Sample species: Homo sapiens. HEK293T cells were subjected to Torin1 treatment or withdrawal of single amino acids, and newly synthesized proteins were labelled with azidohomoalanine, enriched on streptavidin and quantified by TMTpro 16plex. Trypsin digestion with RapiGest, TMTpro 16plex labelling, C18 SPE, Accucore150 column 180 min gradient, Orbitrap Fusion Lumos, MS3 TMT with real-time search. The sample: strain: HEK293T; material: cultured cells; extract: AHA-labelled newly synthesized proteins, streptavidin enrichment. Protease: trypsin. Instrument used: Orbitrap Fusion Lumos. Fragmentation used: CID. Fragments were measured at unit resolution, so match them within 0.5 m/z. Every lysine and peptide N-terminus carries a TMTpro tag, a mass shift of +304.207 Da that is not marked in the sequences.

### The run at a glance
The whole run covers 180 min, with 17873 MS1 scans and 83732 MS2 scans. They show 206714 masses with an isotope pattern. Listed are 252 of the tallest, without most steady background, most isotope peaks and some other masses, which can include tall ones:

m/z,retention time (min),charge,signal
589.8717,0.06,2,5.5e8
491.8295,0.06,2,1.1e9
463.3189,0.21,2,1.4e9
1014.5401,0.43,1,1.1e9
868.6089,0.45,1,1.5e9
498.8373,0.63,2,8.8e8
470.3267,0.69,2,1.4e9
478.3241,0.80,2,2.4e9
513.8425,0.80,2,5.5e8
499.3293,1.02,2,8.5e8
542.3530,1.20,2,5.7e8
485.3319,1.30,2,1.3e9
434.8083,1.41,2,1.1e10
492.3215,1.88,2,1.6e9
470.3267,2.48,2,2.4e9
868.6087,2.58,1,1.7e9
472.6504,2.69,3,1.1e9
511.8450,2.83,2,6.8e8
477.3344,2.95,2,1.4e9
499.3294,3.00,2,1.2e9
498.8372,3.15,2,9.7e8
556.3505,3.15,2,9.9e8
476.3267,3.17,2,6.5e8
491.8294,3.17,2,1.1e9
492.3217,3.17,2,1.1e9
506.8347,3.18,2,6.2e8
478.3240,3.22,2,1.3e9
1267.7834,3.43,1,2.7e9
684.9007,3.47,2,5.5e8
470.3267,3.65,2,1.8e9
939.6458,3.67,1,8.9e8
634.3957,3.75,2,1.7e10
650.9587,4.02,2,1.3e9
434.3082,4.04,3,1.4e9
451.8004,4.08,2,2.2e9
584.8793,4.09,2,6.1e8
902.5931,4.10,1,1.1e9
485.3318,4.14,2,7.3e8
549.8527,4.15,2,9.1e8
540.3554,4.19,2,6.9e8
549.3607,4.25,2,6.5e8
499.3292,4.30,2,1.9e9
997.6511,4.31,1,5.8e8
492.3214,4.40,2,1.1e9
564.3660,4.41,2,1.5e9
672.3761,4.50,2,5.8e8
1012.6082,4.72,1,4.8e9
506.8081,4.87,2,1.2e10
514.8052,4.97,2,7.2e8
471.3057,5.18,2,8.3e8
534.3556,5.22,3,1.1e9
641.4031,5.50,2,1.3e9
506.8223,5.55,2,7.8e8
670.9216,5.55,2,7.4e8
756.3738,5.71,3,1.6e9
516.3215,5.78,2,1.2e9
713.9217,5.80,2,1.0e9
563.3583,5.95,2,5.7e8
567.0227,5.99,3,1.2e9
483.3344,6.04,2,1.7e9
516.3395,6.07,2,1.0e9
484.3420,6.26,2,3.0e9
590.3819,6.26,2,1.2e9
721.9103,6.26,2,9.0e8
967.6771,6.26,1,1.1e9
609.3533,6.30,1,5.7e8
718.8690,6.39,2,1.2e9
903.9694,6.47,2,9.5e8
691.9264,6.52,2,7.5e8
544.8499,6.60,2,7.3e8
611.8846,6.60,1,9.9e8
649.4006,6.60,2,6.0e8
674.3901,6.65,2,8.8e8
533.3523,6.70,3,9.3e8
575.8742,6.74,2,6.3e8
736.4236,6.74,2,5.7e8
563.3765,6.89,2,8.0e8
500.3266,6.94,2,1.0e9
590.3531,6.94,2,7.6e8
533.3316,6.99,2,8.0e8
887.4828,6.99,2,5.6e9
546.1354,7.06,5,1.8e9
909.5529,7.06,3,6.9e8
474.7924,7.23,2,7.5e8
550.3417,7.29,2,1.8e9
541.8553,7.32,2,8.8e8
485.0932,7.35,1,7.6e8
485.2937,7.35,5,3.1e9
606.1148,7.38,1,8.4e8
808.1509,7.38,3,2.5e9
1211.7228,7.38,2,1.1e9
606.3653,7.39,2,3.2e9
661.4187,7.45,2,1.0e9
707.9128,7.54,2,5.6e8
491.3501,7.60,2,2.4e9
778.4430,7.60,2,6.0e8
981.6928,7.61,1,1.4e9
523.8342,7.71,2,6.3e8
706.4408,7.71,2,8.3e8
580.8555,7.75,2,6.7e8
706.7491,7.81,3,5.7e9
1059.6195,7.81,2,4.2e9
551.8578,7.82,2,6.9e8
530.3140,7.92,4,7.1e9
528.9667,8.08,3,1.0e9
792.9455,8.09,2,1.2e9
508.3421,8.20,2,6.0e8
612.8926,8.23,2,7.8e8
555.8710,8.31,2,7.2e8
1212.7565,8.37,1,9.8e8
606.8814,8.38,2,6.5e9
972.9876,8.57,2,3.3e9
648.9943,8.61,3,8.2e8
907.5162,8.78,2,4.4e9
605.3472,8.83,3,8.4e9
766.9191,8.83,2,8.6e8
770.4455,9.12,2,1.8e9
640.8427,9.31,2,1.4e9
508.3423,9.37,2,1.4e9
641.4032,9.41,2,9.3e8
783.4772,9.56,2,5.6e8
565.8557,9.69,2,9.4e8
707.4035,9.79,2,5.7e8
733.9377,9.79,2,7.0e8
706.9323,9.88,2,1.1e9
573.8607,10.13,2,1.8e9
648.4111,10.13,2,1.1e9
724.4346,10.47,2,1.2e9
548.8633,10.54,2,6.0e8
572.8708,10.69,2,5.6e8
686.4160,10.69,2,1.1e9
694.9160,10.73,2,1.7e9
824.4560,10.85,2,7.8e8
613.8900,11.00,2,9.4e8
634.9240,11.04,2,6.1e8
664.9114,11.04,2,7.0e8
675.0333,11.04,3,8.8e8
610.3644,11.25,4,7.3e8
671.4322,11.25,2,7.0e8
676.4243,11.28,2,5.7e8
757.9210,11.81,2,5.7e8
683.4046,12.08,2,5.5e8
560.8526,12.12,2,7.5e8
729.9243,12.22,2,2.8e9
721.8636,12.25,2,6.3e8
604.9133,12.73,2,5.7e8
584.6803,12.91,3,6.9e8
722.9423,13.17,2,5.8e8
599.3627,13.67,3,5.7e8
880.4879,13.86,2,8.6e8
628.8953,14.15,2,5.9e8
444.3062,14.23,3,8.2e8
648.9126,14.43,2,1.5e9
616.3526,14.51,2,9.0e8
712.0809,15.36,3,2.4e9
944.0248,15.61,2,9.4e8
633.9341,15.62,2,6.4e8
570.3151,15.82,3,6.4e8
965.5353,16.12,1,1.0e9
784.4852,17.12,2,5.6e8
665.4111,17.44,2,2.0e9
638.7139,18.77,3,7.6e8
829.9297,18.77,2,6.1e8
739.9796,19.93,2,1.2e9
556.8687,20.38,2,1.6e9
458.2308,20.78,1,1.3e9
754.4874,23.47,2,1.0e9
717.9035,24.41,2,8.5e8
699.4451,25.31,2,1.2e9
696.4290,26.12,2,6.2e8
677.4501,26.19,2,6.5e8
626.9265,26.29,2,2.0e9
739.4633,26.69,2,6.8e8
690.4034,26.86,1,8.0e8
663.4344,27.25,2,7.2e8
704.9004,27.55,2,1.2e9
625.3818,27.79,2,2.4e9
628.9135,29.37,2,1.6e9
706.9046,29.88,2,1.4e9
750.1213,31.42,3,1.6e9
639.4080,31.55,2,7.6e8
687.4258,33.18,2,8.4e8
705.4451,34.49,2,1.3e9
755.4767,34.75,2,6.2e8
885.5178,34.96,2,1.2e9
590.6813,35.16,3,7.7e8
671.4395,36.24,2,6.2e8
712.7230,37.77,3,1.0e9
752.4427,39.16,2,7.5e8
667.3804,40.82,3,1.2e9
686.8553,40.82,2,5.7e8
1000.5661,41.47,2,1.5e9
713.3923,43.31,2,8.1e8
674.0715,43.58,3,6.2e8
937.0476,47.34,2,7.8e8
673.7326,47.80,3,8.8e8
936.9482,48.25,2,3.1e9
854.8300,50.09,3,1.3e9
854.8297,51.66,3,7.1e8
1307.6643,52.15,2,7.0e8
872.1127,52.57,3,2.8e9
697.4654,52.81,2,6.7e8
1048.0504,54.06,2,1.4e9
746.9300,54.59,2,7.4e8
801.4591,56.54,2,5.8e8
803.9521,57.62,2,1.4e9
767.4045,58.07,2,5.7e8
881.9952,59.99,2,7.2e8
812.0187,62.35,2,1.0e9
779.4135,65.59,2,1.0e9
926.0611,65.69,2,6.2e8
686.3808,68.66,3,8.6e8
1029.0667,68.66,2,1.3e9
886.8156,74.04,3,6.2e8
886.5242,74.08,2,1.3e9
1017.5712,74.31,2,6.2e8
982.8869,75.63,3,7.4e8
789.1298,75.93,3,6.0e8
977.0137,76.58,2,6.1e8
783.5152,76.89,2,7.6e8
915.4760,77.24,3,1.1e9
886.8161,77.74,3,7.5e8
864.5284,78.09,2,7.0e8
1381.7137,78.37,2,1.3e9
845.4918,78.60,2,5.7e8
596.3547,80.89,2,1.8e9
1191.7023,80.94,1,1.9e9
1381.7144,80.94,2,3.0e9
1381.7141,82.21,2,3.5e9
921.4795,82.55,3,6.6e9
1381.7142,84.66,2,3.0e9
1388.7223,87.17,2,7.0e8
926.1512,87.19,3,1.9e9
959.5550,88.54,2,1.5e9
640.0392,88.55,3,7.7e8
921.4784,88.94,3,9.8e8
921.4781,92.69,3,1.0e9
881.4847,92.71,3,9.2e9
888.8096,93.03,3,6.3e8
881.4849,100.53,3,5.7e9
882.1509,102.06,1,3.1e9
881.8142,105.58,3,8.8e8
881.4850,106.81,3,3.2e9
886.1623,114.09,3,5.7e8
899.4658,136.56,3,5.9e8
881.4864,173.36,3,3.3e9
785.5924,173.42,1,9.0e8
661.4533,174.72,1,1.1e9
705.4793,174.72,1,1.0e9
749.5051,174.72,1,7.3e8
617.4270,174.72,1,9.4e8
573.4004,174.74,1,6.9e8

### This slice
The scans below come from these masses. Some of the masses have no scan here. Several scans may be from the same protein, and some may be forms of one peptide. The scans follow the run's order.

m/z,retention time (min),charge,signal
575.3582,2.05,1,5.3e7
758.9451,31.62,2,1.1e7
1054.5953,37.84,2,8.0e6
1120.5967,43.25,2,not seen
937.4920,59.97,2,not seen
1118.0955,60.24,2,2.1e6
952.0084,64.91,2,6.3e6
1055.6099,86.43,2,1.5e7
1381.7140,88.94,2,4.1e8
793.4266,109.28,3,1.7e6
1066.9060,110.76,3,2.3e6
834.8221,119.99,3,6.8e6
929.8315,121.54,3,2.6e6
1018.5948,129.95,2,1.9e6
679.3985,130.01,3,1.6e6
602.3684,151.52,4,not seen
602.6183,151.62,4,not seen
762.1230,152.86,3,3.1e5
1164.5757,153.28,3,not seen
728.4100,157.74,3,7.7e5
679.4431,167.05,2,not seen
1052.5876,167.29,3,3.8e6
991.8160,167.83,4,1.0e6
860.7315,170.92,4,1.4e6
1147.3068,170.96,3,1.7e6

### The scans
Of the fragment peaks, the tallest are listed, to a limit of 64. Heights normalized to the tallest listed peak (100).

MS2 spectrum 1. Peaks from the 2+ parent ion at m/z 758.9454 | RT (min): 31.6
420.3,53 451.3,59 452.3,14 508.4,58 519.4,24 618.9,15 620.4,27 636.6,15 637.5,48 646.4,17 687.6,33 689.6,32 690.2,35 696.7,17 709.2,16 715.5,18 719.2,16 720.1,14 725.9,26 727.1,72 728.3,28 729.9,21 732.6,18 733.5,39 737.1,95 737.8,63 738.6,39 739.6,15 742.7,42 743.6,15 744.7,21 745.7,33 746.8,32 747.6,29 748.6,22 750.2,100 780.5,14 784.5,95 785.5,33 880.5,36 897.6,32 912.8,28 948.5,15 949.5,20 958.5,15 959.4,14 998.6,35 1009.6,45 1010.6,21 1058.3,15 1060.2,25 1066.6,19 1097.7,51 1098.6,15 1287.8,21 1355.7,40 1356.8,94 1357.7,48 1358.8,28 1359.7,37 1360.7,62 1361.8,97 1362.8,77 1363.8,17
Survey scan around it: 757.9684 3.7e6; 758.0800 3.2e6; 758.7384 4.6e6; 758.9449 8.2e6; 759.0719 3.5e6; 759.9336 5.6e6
Proposed peptides:
1. DVTLFEGK (almost certain)
Source protein: Queuosine 5'-phosphate N-glycosylase/hydrolase (QNG1, Q5T6V5)
Labelled peaks: b1 at 420.3, y1 at 451.3, y1 iso1 at 452.3, y2 at 508.4, b2 at 519.4, b3 at 620.4, y3 at 637.5, b4-H2O at 715.5, b4 at 733.5, precursor-H2O++ at 750.2, y4 at 784.5, y4 iso1 at 785.5, b5 at 880.5, y5 at 897.6, y6 at 998.6, b6 at 1009.6, b6 iso1 at 1010.6, b7 at 1066.6, y7 at 1097.7, y7 iso1 at 1098.6

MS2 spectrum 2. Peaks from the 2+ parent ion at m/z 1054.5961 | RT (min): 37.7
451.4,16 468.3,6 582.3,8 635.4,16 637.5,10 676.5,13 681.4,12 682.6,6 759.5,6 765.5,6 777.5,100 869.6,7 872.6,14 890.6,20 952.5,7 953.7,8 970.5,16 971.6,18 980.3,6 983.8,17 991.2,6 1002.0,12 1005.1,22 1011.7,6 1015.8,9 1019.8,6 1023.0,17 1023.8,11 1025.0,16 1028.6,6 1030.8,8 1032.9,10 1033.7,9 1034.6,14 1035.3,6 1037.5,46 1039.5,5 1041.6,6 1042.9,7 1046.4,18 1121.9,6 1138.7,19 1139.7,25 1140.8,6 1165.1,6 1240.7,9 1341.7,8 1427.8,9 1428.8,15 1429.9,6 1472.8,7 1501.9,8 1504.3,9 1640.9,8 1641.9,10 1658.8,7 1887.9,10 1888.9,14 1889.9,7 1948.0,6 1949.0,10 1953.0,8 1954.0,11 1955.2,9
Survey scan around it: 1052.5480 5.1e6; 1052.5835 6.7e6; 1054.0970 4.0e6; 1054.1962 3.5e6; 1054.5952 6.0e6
Proposed peptides:
1. YNVSTTPYLQSVK (almost certain)
Source protein: Cytoskeleton-associated protein 2 (CKAP2, Q8WWK9)
Labelled peaks: y1 at 451.4, b1 at 468.3, b2 at 582.3, y3 at 637.5, b3 at 681.4, b3 iso1 at 682.6, y4 at 765.5, b5 at 869.6, b6-H2O at 952.5, b6-NH3 at 953.7, b6 at 970.5, a7 at 1039.5, y6 at 1041.6, y7 at 1138.7, y10 at 1427.8, y12 at 1640.9, y12 iso1 at 1641.9

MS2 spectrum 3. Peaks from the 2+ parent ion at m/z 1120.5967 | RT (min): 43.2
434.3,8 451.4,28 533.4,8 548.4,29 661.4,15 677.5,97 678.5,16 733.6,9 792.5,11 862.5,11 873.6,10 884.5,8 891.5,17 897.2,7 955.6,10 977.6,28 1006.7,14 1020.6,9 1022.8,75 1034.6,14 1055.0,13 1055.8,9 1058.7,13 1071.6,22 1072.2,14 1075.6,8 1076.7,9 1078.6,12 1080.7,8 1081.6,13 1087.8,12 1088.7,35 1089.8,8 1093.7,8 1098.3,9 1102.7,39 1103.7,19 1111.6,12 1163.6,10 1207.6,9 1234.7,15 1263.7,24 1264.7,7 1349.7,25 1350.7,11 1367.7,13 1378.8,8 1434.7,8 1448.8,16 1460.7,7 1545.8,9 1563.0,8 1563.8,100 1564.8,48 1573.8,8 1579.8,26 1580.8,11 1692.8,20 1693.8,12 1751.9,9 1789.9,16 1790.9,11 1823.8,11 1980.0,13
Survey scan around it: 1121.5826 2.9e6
Proposed peptides:
1. EVSIEDTGVDVDPEK (highly likely)
Source protein: Cytoskeleton-associated protein 2 (CKAP2, Q8WWK9)
Labelled peaks: b1 at 434.3, y1 at 451.4, b2 at 533.4, y3 at 677.5, y3 iso1 at 678.5, b4 at 733.6, y4 at 792.5, b5 at 862.5, y5-H2O at 873.6, y5 at 891.5, b6 at 977.6, b7 at 1078.6, y7-NH3 at 1088.7, y7-NH3 iso1 at 1089.8, precursor-H2O++ at 1111.6, b9 at 1234.7, y9 at 1263.7, y9 iso1 at 1264.7, b10 at 1349.7, b10 iso1 at 1350.7, y10 at 1378.8, b11 at 1448.8, b12-H2O at 1545.8, b12 at 1563.8, b12 iso1 at 1564.8, b14 at 1789.9, b14 iso1 at 1790.9

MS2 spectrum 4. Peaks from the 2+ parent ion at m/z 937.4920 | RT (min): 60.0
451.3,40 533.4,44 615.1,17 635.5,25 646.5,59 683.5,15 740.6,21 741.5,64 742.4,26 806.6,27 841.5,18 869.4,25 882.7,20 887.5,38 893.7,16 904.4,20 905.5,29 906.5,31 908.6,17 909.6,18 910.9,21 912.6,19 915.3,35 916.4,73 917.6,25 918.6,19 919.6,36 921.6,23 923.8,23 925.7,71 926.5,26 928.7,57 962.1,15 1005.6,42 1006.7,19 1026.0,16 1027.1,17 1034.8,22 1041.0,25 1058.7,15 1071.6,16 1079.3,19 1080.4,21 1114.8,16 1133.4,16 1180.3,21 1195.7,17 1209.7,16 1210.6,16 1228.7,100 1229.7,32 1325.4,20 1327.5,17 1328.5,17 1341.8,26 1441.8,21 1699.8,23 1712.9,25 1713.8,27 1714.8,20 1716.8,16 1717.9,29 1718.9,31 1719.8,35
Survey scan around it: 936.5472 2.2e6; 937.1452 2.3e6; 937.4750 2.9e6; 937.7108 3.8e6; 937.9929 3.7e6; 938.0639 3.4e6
Proposed peptides:
1. QTMGFPLLTYQDR (highly likely)
Source protein: DNA-directed RNA polymerase I subunit RPA2 (POLR1B, Q9H9Y6)
Labelled peaks: a5 at 841.5, b5 at 869.4, y7 at 908.6, precursor-H2O++ at 928.7, y8 at 1005.6, y8 iso1 at 1006.7, y10 at 1209.7, y12 at 1441.8, b12 at 1699.8

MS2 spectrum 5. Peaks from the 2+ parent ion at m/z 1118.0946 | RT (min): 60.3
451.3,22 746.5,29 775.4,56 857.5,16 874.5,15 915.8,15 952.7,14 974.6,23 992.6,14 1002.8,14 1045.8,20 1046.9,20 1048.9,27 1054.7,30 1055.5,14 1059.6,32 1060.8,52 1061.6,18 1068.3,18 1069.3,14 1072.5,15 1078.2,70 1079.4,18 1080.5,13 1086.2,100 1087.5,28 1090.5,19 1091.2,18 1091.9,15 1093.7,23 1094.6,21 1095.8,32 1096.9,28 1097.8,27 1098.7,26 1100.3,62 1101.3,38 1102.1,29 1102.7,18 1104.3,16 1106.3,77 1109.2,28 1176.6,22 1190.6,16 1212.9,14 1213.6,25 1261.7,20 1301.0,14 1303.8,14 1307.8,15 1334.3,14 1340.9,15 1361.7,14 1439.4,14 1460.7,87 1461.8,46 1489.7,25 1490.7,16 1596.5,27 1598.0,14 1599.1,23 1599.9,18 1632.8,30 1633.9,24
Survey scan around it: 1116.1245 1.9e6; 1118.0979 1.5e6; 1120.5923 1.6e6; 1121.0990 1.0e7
Proposed peptides:
1. ANIGDAQAMGQQPITFLR (highly likely)
Source protein: Alanine aminotransferase 2 (GPT2, Q8TD30)
Labelled peaks: y6 at 746.5, b5 at 775.4, y7-NH3 at 857.5, y7 at 874.5, b7 at 974.6, y9 at 1059.6, precursor-H2O++ at 1109.2, b9 at 1176.6, y10 at 1190.6, y11 at 1261.7, b11 at 1361.7, y13 at 1460.7, y13 iso1 at 1461.8, b12 at 1489.7, b12 iso1 at 1490.7, y15 at 1632.8, y15 iso1 at 1633.9

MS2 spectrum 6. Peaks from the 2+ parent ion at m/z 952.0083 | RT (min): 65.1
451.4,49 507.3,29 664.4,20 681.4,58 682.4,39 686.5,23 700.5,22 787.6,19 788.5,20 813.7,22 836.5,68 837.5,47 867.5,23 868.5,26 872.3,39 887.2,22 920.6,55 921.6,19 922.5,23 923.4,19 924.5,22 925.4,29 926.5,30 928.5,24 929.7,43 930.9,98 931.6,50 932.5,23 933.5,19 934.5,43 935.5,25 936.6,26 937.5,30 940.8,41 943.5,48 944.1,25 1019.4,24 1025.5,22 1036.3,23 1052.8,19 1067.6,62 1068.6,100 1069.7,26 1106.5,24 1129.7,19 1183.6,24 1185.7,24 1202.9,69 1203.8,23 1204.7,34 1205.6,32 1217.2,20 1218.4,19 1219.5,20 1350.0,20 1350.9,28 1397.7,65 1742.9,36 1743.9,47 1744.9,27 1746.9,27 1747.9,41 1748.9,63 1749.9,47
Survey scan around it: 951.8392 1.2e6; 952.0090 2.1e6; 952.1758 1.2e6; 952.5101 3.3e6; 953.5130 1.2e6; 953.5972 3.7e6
Proposed peptides:
1. SDTIDTVSVPYVFR (highly likely)
Source protein: DNA-directed RNA polymerase I subunit RPA2 (POLR1B, Q9H9Y6)
Labelled peaks: b2 at 507.3, y5-NH3 at 664.4, y5 at 681.4, b5 at 836.5, b5 iso1 at 837.5, y7 at 867.5, b6 at 937.5, precursor-H2O++ at 943.5, y9 at 1067.6, b9-H2O at 1204.7, b9-H2O iso1 at 1205.6

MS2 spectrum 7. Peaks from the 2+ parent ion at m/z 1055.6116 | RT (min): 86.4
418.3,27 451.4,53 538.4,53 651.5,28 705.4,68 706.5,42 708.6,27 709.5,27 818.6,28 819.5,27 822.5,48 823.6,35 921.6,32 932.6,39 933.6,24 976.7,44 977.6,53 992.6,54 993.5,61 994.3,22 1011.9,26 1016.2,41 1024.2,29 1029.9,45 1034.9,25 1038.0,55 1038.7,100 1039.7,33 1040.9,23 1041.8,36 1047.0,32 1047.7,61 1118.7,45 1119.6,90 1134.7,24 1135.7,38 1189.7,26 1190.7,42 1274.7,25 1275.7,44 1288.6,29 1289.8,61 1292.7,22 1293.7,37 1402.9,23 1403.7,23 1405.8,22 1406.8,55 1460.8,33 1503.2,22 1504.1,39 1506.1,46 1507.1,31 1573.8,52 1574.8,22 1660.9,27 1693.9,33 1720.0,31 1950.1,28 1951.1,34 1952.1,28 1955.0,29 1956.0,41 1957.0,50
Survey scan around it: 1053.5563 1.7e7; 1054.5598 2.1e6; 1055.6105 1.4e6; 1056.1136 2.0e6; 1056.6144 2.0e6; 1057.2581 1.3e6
Proposed peptides:
1. LTADINWAVNGISK (almost certain)
Source protein: DNA-directed RNA polymerase I subunit RPA2 (POLR1B, Q9H9Y6)
Labelled peaks: b1 at 418.3, y1 at 451.4, y2 at 538.4, y3 at 651.5, b4 at 705.4, y4 at 708.6, b5 at 818.6, y5 at 822.5, y6 at 921.6, b6 at 932.6, b6 iso1 at 933.6, y7 at 992.6, precursor-H2O++ at 1047.0, b7 at 1118.7, b8 at 1189.7, y9-H2O at 1274.7, b9 at 1288.6, y9 at 1292.7, b10 at 1402.9, b10 iso1 at 1403.7, y10 at 1405.8

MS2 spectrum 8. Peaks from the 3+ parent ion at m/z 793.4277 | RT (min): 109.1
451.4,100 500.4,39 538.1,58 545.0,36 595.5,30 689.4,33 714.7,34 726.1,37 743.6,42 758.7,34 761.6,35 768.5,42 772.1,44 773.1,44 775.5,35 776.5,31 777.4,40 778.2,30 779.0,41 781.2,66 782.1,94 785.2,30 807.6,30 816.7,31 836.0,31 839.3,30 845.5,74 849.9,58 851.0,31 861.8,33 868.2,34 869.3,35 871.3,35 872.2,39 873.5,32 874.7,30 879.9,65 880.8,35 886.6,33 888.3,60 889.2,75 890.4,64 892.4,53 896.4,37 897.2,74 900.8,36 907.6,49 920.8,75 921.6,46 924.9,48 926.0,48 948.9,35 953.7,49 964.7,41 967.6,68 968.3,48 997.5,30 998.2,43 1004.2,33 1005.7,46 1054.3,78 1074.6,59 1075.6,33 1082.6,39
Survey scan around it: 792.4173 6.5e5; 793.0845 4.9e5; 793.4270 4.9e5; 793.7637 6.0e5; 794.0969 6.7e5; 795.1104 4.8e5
Proposed peptides:
1. AEALQSIATDPGLYQMLPR (highly likely)
Source protein: Transcription initiation factor TFIID subunit 6 (TAF6, P49848)
Labelled peaks: y9++ at 538.1, y10++ or b9++ at 595.5, b4 at 689.4, y15++ at 845.5, b14++ at 868.2, b16++ at 997.5, b17++ at 1054.3, y9 at 1074.6, y9 iso1 at 1075.6

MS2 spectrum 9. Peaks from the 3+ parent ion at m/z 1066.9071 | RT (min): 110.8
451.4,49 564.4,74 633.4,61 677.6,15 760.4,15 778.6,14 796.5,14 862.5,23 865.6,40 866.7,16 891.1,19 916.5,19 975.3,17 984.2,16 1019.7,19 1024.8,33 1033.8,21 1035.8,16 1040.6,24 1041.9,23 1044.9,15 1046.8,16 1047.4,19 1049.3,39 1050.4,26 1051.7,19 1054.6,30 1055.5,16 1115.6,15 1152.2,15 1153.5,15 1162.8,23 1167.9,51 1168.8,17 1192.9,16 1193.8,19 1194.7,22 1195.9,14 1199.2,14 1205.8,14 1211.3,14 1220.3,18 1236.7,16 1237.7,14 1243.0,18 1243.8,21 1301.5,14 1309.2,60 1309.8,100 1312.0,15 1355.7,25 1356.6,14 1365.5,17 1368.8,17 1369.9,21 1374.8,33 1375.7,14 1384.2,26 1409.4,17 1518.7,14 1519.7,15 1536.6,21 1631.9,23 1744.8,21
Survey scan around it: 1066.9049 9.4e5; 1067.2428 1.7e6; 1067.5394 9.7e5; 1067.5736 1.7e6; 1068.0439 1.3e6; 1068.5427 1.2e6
Proposed peptides:
1. DGGVPADPDNIYLTTGASDGISTILK (almost certain)
Source protein: Alanine aminotransferase 2 (GPT2, Q8TD30)
Labelled peaks: y1 at 451.4, y2 at 564.4, b4 at 633.4, y3 at 677.6, y4 at 778.6, y5 at 865.6, y5 iso1 at 866.7, b7 at 916.5, b18++ at 1024.8, b21++ at 1167.9, b22++ at 1211.3, y9 at 1237.7, b24-H2O++ at 1309.2, b11 at 1355.7, b11 iso1 at 1356.6, b25++ at 1374.8, b12 at 1518.7, b12 iso1 at 1519.7, b13 at 1631.9

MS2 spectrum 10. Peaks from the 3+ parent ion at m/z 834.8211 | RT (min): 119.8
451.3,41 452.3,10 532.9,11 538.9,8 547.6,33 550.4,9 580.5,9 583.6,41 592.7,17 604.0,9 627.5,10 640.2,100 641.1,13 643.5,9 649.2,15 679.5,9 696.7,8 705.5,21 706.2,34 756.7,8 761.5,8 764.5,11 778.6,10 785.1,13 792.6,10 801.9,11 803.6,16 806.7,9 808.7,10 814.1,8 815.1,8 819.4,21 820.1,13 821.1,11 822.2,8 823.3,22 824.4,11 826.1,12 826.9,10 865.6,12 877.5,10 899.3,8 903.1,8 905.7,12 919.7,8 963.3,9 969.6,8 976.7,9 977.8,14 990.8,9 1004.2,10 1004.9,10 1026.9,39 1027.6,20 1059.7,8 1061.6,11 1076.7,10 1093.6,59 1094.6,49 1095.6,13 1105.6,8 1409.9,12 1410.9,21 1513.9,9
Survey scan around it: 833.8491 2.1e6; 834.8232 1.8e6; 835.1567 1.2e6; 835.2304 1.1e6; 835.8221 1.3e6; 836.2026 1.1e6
Proposed peptides:
1. LIYSTSITLLPMSNNVK (highly likely)
Source protein: NADH-ubiquinone oxidoreductase chain 2 (MT-ND2, P03891)
Labelled peaks: y1 at 451.3, y1 iso1 at 452.3, y7++ at 547.6, y2 at 550.4, b8-H2O++ at 583.6, b8++ at 592.7, y8++ at 604.0, b9-H2O++ at 640.2, b9++ at 649.2, b10++ at 705.5, y4-NH3 at 761.5, y4 at 778.6, b12++ at 819.4, y5 at 865.6, b6 at 969.6, b16++ at 1026.9, y7 at 1093.6, y7 iso1 at 1094.6, b10 at 1409.9

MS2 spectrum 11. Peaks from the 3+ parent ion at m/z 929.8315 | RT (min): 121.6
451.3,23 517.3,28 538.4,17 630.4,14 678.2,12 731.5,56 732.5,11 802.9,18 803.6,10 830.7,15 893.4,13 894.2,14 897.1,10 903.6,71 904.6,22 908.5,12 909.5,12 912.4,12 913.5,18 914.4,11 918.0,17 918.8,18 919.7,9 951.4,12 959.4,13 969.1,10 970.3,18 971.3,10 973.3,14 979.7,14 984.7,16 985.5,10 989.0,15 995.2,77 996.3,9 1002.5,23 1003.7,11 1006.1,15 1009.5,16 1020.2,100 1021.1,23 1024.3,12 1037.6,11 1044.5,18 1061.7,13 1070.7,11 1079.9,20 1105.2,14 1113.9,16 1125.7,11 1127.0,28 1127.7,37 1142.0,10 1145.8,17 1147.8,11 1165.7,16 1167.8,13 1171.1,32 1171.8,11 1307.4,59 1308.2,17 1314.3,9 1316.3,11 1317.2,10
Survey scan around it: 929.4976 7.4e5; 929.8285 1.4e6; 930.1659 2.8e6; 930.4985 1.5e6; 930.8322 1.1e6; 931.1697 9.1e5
Proposed peptides:
1. ALDEGIPITSASYYATVTLDQVR (highly likely)
Source protein: Queuosine 5'-phosphate N-glycosylase/hydrolase (QNG1, Q5T6V5)
Labelled peaks: y4 at 517.3, y5 at 630.4, y6 at 731.5, y6 iso1 at 732.5, y7 at 830.7, b6 at 903.6, b6 iso1 at 904.6, b16++ at 979.7, y9 at 1002.5, b17-H2O++ at 1020.2, b18++ at 1079.9, y10 at 1165.7, b22++ at 1307.4

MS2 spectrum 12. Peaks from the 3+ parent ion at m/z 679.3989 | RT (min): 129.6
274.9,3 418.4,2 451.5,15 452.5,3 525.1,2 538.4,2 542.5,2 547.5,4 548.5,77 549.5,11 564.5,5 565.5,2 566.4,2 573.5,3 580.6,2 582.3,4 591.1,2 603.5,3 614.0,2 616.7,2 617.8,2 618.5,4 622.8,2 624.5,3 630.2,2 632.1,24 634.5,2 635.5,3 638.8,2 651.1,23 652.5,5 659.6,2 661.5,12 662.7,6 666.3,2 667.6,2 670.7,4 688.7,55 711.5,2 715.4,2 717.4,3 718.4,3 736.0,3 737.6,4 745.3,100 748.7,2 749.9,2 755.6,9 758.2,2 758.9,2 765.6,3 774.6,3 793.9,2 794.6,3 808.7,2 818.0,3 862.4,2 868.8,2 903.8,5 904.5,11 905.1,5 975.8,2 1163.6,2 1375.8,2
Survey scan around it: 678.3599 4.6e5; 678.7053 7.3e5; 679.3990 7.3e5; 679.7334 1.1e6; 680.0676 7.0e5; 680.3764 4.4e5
Proposed peptides:
1. LGWGSGWDVLLPK (almost certain)
Source protein: Ribonucleases P/MRP protein subunit POP1 (POP1, Q99575)
Labelled peaks: y2++ at 274.9, b1 at 418.4, y1 at 451.5, y1 iso1 at 452.5, y2 at 548.5, y2 iso1 at 549.5, b8-H2O++ at 573.5, b8++ at 582.3, b9++ at 632.1, y9-H2O++ at 651.1, y3 or b3 at 661.5, y10++ or b10++ at 688.7, b11-H2O++ at 736.0, b11++ at 745.3, y4 at 774.6, b8 at 1163.6

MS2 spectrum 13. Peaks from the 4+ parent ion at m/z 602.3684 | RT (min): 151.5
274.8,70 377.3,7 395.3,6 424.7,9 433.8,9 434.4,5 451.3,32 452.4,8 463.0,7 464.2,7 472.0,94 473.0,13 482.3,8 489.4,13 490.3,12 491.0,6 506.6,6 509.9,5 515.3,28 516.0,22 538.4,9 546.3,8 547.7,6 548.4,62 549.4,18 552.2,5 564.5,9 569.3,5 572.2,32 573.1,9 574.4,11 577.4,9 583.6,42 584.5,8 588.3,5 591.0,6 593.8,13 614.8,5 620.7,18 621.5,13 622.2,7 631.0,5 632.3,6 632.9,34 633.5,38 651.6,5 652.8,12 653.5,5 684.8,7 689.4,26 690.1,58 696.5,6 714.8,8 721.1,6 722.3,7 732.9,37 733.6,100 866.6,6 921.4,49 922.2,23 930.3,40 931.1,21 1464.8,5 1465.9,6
Proposed peptides:
1. ISFTILDAVISPPTVPK (almost certain)
Source protein: DNA-directed RNA polymerase I subunit RPA2 (POLR1B, Q9H9Y6)
Labelled peaks: y2++ at 274.8, b5++ at 433.8, y1 at 451.3, y1 iso1 at 452.4, y6++ at 472.0, y7++ at 515.3, y2 at 548.4, y2 iso1 at 549.4, y8++ at 572.2, b8-H2O++ at 574.4, b8++ at 583.6, b9++ at 632.9, b10++ at 689.4, y11++ at 714.8, b11++ at 732.9, b5 at 866.6, b15-H2O++ at 921.4, b15++ at 930.3, b11 at 1464.8

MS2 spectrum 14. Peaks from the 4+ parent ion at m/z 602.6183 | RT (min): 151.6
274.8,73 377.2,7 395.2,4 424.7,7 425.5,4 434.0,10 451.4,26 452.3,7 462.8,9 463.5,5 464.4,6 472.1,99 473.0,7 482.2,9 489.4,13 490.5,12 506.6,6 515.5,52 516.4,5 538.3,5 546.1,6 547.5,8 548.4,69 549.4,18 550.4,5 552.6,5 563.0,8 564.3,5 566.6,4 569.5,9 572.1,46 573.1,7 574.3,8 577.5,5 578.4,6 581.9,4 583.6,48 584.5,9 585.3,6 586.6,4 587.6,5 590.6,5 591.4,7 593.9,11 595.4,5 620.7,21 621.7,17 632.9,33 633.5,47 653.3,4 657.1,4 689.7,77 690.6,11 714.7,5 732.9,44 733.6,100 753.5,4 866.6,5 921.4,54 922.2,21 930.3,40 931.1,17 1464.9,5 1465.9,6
Proposed peptides:
1. ISFTILDAVISPPTVPK via the M+1 peak (almost certain)
Source protein: DNA-directed RNA polymerase I subunit RPA2 (POLR1B, Q9H9Y6)
Labelled peaks: y2++ at 274.8, b5++ at 434.0, y1 at 451.4, y1 iso1 at 452.3, y6++ at 472.1, y7++ at 515.5, y2 at 548.4, y2 iso1 at 549.4, y8-H2O++ at 563.0, y8++ at 572.1, b8-H2O++ at 574.3, b8++ at 583.6, b9++ at 632.9, y10++ at 657.1, b10++ at 689.7, y11++ at 714.7, b11++ at 732.9, b4 at 753.5, b5 at 866.6, b15-H2O++ at 921.4, b15++ at 930.3, b11 at 1464.9

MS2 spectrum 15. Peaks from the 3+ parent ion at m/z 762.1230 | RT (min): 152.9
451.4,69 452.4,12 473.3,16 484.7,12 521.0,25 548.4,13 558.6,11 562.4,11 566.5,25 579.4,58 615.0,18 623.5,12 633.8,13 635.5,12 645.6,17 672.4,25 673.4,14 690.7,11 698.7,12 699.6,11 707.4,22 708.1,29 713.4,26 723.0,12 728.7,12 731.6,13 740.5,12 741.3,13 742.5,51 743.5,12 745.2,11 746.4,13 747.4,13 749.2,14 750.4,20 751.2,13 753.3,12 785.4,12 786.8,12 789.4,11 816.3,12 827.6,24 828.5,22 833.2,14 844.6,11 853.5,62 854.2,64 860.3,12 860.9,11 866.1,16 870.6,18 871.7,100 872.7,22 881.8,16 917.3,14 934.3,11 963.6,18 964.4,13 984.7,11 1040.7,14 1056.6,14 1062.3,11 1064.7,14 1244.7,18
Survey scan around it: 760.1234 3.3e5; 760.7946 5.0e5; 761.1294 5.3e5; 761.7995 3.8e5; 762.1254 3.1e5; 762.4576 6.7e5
Proposed peptides:
1. VLGALLPFLDAQYQK (almost certain)
Source protein: E3 ubiquitin-protein ligase RNF213 (RNF213, Q63HN8)
Labelled peaks: y1 at 451.4, y1 iso1 at 452.4, b8++ at 558.6, y2-NH3 at 562.4, y2 at 579.4, b9++ at 615.0, b4 at 645.6, b10++ at 672.4, y9++ at 707.4, y3 at 742.5, y3 iso1 at 743.5, b13++ at 853.5, y4 at 870.6, b6 at 871.7, b6 iso1 at 872.7, y6 at 1056.6

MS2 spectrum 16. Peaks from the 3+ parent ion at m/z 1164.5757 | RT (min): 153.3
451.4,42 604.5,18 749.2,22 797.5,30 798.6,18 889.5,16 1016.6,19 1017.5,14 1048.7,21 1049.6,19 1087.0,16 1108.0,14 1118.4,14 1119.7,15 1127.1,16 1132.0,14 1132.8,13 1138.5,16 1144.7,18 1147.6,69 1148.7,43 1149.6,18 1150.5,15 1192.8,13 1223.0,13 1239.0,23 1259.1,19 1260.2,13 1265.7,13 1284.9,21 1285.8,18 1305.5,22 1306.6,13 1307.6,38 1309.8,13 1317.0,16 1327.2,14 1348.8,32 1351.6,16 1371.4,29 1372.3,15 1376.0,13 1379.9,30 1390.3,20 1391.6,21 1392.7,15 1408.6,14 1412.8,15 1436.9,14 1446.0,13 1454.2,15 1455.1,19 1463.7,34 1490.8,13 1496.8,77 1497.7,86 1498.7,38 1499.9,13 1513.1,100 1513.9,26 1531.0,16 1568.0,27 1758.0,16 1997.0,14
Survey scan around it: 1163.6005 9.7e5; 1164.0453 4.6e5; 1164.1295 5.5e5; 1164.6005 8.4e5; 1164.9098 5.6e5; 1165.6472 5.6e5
Proposed peptides:
1. LWPAEDMPFTESGMVPDILFNPHGFPSR (highly likely)
Source protein: DNA-directed RNA polymerase I subunit RPA2 (POLR1B, Q9H9Y6)
Labelled peaks: b5++ at 451.4, b2 at 604.5, y13++ at 749.2, y7 at 797.5, b6 at 1016.6, b6 iso1 at 1017.5, b7 at 1147.6, b7 iso1 at 1148.7, y22++ at 1239.0, y24-H2O++ at 1351.6, b9 at 1391.6, b9 iso1 at 1392.7, y13 at 1496.8, y13 iso1 at 1497.7

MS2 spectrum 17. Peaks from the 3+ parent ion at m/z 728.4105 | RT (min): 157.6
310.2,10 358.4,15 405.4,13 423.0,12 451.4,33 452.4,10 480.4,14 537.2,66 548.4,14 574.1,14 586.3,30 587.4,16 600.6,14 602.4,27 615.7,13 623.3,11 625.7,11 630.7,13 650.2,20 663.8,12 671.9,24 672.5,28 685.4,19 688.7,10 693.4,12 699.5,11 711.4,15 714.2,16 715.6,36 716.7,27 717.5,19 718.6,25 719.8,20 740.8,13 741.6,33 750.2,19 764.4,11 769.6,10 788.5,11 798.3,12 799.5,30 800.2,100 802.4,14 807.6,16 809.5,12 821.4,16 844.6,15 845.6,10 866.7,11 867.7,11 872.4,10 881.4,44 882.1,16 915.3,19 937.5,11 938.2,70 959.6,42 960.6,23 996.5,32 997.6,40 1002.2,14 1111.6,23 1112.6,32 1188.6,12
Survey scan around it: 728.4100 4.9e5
Proposed peptides:
1. LLAIEDIDPTLVYIQY (almost certain)
Source protein: Cleavage stimulation factor subunit 3 (CSTF3, Q12996)
Labelled peaks: y2 at 310.2, y4 at 586.3, b3 at 602.4, y5 at 685.4, b10++ at 693.4, b4 at 715.6, b11++ at 750.2, b12++ at 799.5, b5 at 844.6, b5 iso1 at 845.6, b13++ at 881.4, b14++ at 937.5, b6 at 959.6, b6 iso1 at 960.6, y8 at 996.5, y9 at 1111.6

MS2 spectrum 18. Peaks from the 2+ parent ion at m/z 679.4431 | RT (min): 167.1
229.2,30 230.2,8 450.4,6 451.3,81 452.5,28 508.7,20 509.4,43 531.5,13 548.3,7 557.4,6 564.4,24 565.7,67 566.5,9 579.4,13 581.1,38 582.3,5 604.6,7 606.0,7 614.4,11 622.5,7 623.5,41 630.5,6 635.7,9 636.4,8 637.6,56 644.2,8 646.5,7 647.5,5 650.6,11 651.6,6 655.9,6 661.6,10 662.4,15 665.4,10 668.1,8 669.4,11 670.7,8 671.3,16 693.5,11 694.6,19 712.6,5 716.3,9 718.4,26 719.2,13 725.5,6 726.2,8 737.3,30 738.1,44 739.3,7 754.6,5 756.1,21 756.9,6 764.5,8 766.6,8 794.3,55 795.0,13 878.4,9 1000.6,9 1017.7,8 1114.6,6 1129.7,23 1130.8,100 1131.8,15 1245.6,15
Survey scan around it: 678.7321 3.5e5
Proposed peptides: unassigned

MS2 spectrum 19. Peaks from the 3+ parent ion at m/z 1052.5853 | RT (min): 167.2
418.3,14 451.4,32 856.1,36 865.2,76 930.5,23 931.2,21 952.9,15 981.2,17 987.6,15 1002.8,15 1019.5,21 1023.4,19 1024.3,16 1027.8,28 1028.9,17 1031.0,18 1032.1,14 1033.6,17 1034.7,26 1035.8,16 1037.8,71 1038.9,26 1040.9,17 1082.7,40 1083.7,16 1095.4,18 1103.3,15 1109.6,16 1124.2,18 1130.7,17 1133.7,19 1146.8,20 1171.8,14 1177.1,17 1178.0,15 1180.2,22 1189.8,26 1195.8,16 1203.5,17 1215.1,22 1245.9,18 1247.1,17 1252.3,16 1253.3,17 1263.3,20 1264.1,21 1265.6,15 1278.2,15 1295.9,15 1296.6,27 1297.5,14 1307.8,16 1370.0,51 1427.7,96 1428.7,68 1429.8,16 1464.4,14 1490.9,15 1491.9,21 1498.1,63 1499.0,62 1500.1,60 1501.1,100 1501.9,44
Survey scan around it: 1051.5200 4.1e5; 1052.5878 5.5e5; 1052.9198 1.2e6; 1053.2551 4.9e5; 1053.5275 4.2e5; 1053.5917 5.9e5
Proposed peptides:
1. IFTMGIDLTKPFEYLFATGNLR (almost certain)
Source protein: DNA-directed RNA polymerase I subunit RPA2 (POLR1B, Q9H9Y6)
Labelled peaks: b1 at 418.3, b10++ at 865.2, y13++ at 930.5, y14++ at 981.2, y15++ at 1037.8, b7 at 1082.7, b7 iso1 at 1083.7, y16++ at 1095.4, b14-H2O++ at 1124.2, y18++ at 1180.2, b15++ at 1189.8, b8 at 1195.8, y19++ at 1245.9, b16++ at 1263.3, b9 at 1296.6, b9 iso1 at 1297.5, y21++ at 1370.0, y12 at 1427.7, y12 iso1 at 1428.7

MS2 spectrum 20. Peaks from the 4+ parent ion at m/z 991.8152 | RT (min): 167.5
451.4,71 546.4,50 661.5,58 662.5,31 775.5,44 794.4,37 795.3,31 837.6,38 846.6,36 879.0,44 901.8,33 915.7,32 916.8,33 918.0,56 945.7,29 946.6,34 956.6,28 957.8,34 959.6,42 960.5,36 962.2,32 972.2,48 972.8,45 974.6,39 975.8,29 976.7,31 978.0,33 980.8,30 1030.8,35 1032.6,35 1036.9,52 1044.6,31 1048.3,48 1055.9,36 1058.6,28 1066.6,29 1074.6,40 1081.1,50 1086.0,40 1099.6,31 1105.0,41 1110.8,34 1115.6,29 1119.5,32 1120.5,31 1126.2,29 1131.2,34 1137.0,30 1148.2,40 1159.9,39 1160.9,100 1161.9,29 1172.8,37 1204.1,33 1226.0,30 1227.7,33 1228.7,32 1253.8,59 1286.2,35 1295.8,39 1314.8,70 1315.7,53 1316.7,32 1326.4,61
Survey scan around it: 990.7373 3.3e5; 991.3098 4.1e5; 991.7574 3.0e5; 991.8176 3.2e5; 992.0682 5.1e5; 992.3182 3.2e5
Proposed peptides:
1. LQPPSGTELSPFSPIQPPAAITQVMLLANPLK (highly likely)
Source protein: ADP-ribosylation factor-binding protein GGA3 (GGA3, Q9NZ52)
Labelled peaks: y1 at 451.4, b2 at 546.4, y3 at 661.5, y3 iso1 at 662.5, y4 at 775.5, y5 at 846.6, y6 at 959.6, b20++ at 1160.9, b9 at 1227.7, b9 iso1 at 1228.7, b10 at 1314.8, b10 iso1 at 1315.7

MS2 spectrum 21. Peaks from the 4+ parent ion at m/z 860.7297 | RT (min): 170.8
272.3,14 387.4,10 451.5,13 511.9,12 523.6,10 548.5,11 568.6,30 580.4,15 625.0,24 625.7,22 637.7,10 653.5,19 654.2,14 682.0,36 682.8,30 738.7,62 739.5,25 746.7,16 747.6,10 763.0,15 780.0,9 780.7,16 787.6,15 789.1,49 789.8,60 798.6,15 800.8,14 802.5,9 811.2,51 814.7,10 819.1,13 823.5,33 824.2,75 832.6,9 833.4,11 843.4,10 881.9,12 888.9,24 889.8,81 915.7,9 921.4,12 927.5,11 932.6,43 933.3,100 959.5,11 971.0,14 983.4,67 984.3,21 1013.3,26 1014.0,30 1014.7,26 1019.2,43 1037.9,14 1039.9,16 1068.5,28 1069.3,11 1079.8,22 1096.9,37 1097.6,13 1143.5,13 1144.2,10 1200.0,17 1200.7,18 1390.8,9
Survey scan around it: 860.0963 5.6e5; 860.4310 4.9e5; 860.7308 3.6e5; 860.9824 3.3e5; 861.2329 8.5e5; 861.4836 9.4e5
Proposed peptides:
1. QEAIFELLGGITSPAEIPAGTILGLTVGDPR (highly likely)
Source protein: Ribonucleases P/MRP protein subunit POP1 (POP1, Q99575)
Labelled peaks: y2 or y5++ at 272.3, y3 at 387.4, b10++ at 682.0, b11++ at 738.7, b12++ at 789.1, y8 at 814.7, y18++ at 888.9, y9 at 927.5, y19++ at 932.6, y20++ at 983.4, b17++ at 1037.9, y21++ at 1039.9, y22++ at 1068.5, y23++ at 1096.9, b21++ or y25-H2O++ at 1200.7

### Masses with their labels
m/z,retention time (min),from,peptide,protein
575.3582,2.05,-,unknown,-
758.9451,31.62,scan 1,DVTLFEGK,QNG1
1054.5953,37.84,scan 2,YNVSTTPYLQSVK,CKAP2
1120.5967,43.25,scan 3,EVSIEDTGVDVDPEK,CKAP2
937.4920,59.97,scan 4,QTMGFPLLTYQDR,POLR1B
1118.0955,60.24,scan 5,ANIGDAQAMGQQPITFLR,GPT2
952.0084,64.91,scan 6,SDTIDTVSVPYVFR,POLR1B
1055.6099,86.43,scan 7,LTADINWAVNGISK,POLR1B
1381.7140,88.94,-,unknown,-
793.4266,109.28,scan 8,AEALQSIATDPGLYQMLPR,TAF6
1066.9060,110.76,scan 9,DGGVPADPDNIYLTTGASDGISTILK,GPT2
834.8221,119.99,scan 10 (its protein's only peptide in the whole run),LIYSTSITLLPMSNNVK,MT-ND2 (rests on one peptide)
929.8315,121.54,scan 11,ALDEGIPITSASYYATVTLDQVR,QNG1
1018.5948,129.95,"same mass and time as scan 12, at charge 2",LGWGSGWDVLLPK,POP1
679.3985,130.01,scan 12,LGWGSGWDVLLPK,POP1
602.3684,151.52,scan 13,ISFTILDAVISPPTVPK,POLR1B
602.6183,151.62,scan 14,ISFTILDAVISPPTVPK via the M+1 peak,POLR1B
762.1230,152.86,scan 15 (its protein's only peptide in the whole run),VLGALLPFLDAQYQK,RNF213 (rests on one peptide)
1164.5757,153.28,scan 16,LWPAEDMPFTESGMVPDILFNPHGFPSR,POLR1B
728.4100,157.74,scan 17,LLAIEDIDPTLVYIQY,CSTF3
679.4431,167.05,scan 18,unknown,-
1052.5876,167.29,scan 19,IFTMGIDLTKPFEYLFATGNLR,POLR1B
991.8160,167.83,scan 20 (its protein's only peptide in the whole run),LQPPSGTELSPFSPIQPPAAITQVMLLANPLK,GGA3 (rests on one peptide)
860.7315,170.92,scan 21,QEAIFELLGGITSPAEIPAGTILGLTVGDPR,POP1
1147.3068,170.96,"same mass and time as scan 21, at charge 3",QEAIFELLGGITSPAEIPAGTILGLTVGDPR,POP1

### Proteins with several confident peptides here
- Scans 1 and 11: 2 peptides of Queuosine 5'-phosphate N-glycosylase/hydrolase (QNG1, Q5T6V5). These scans cover residues 109-131 and 194-201 of its 341 residues.
- Scans 2 and 3: 2 peptides of Cytoskeleton-associated protein 2 (CKAP2, Q8WWK9). These scans cover residues 532-546 and 592-604 of its 683 residues.
- Scans 4, 6, 7, 13, 14, 16 and 19: 6 peptides of DNA-directed RNA polymerase I subunit RPA2 (POLR1B, Q9H9Y6). These scans cover residues 73-89, 114-127, 419-440, 694-706, 896-923 and 1104-1117 of its 1135 residues.
- Scans 5 and 9: 2 peptides of Alanine aminotransferase 2 (GPT2, Q8TD30). These scans cover residues 93-110 and 171-196 of its 523 residues.
- Scans 12 and 21: 2 peptides of Ribonucleases P/MRP protein subunit POP1 (POP1, Q99575). These scans cover residues 483-513 and 612-624 of its 1024 residues.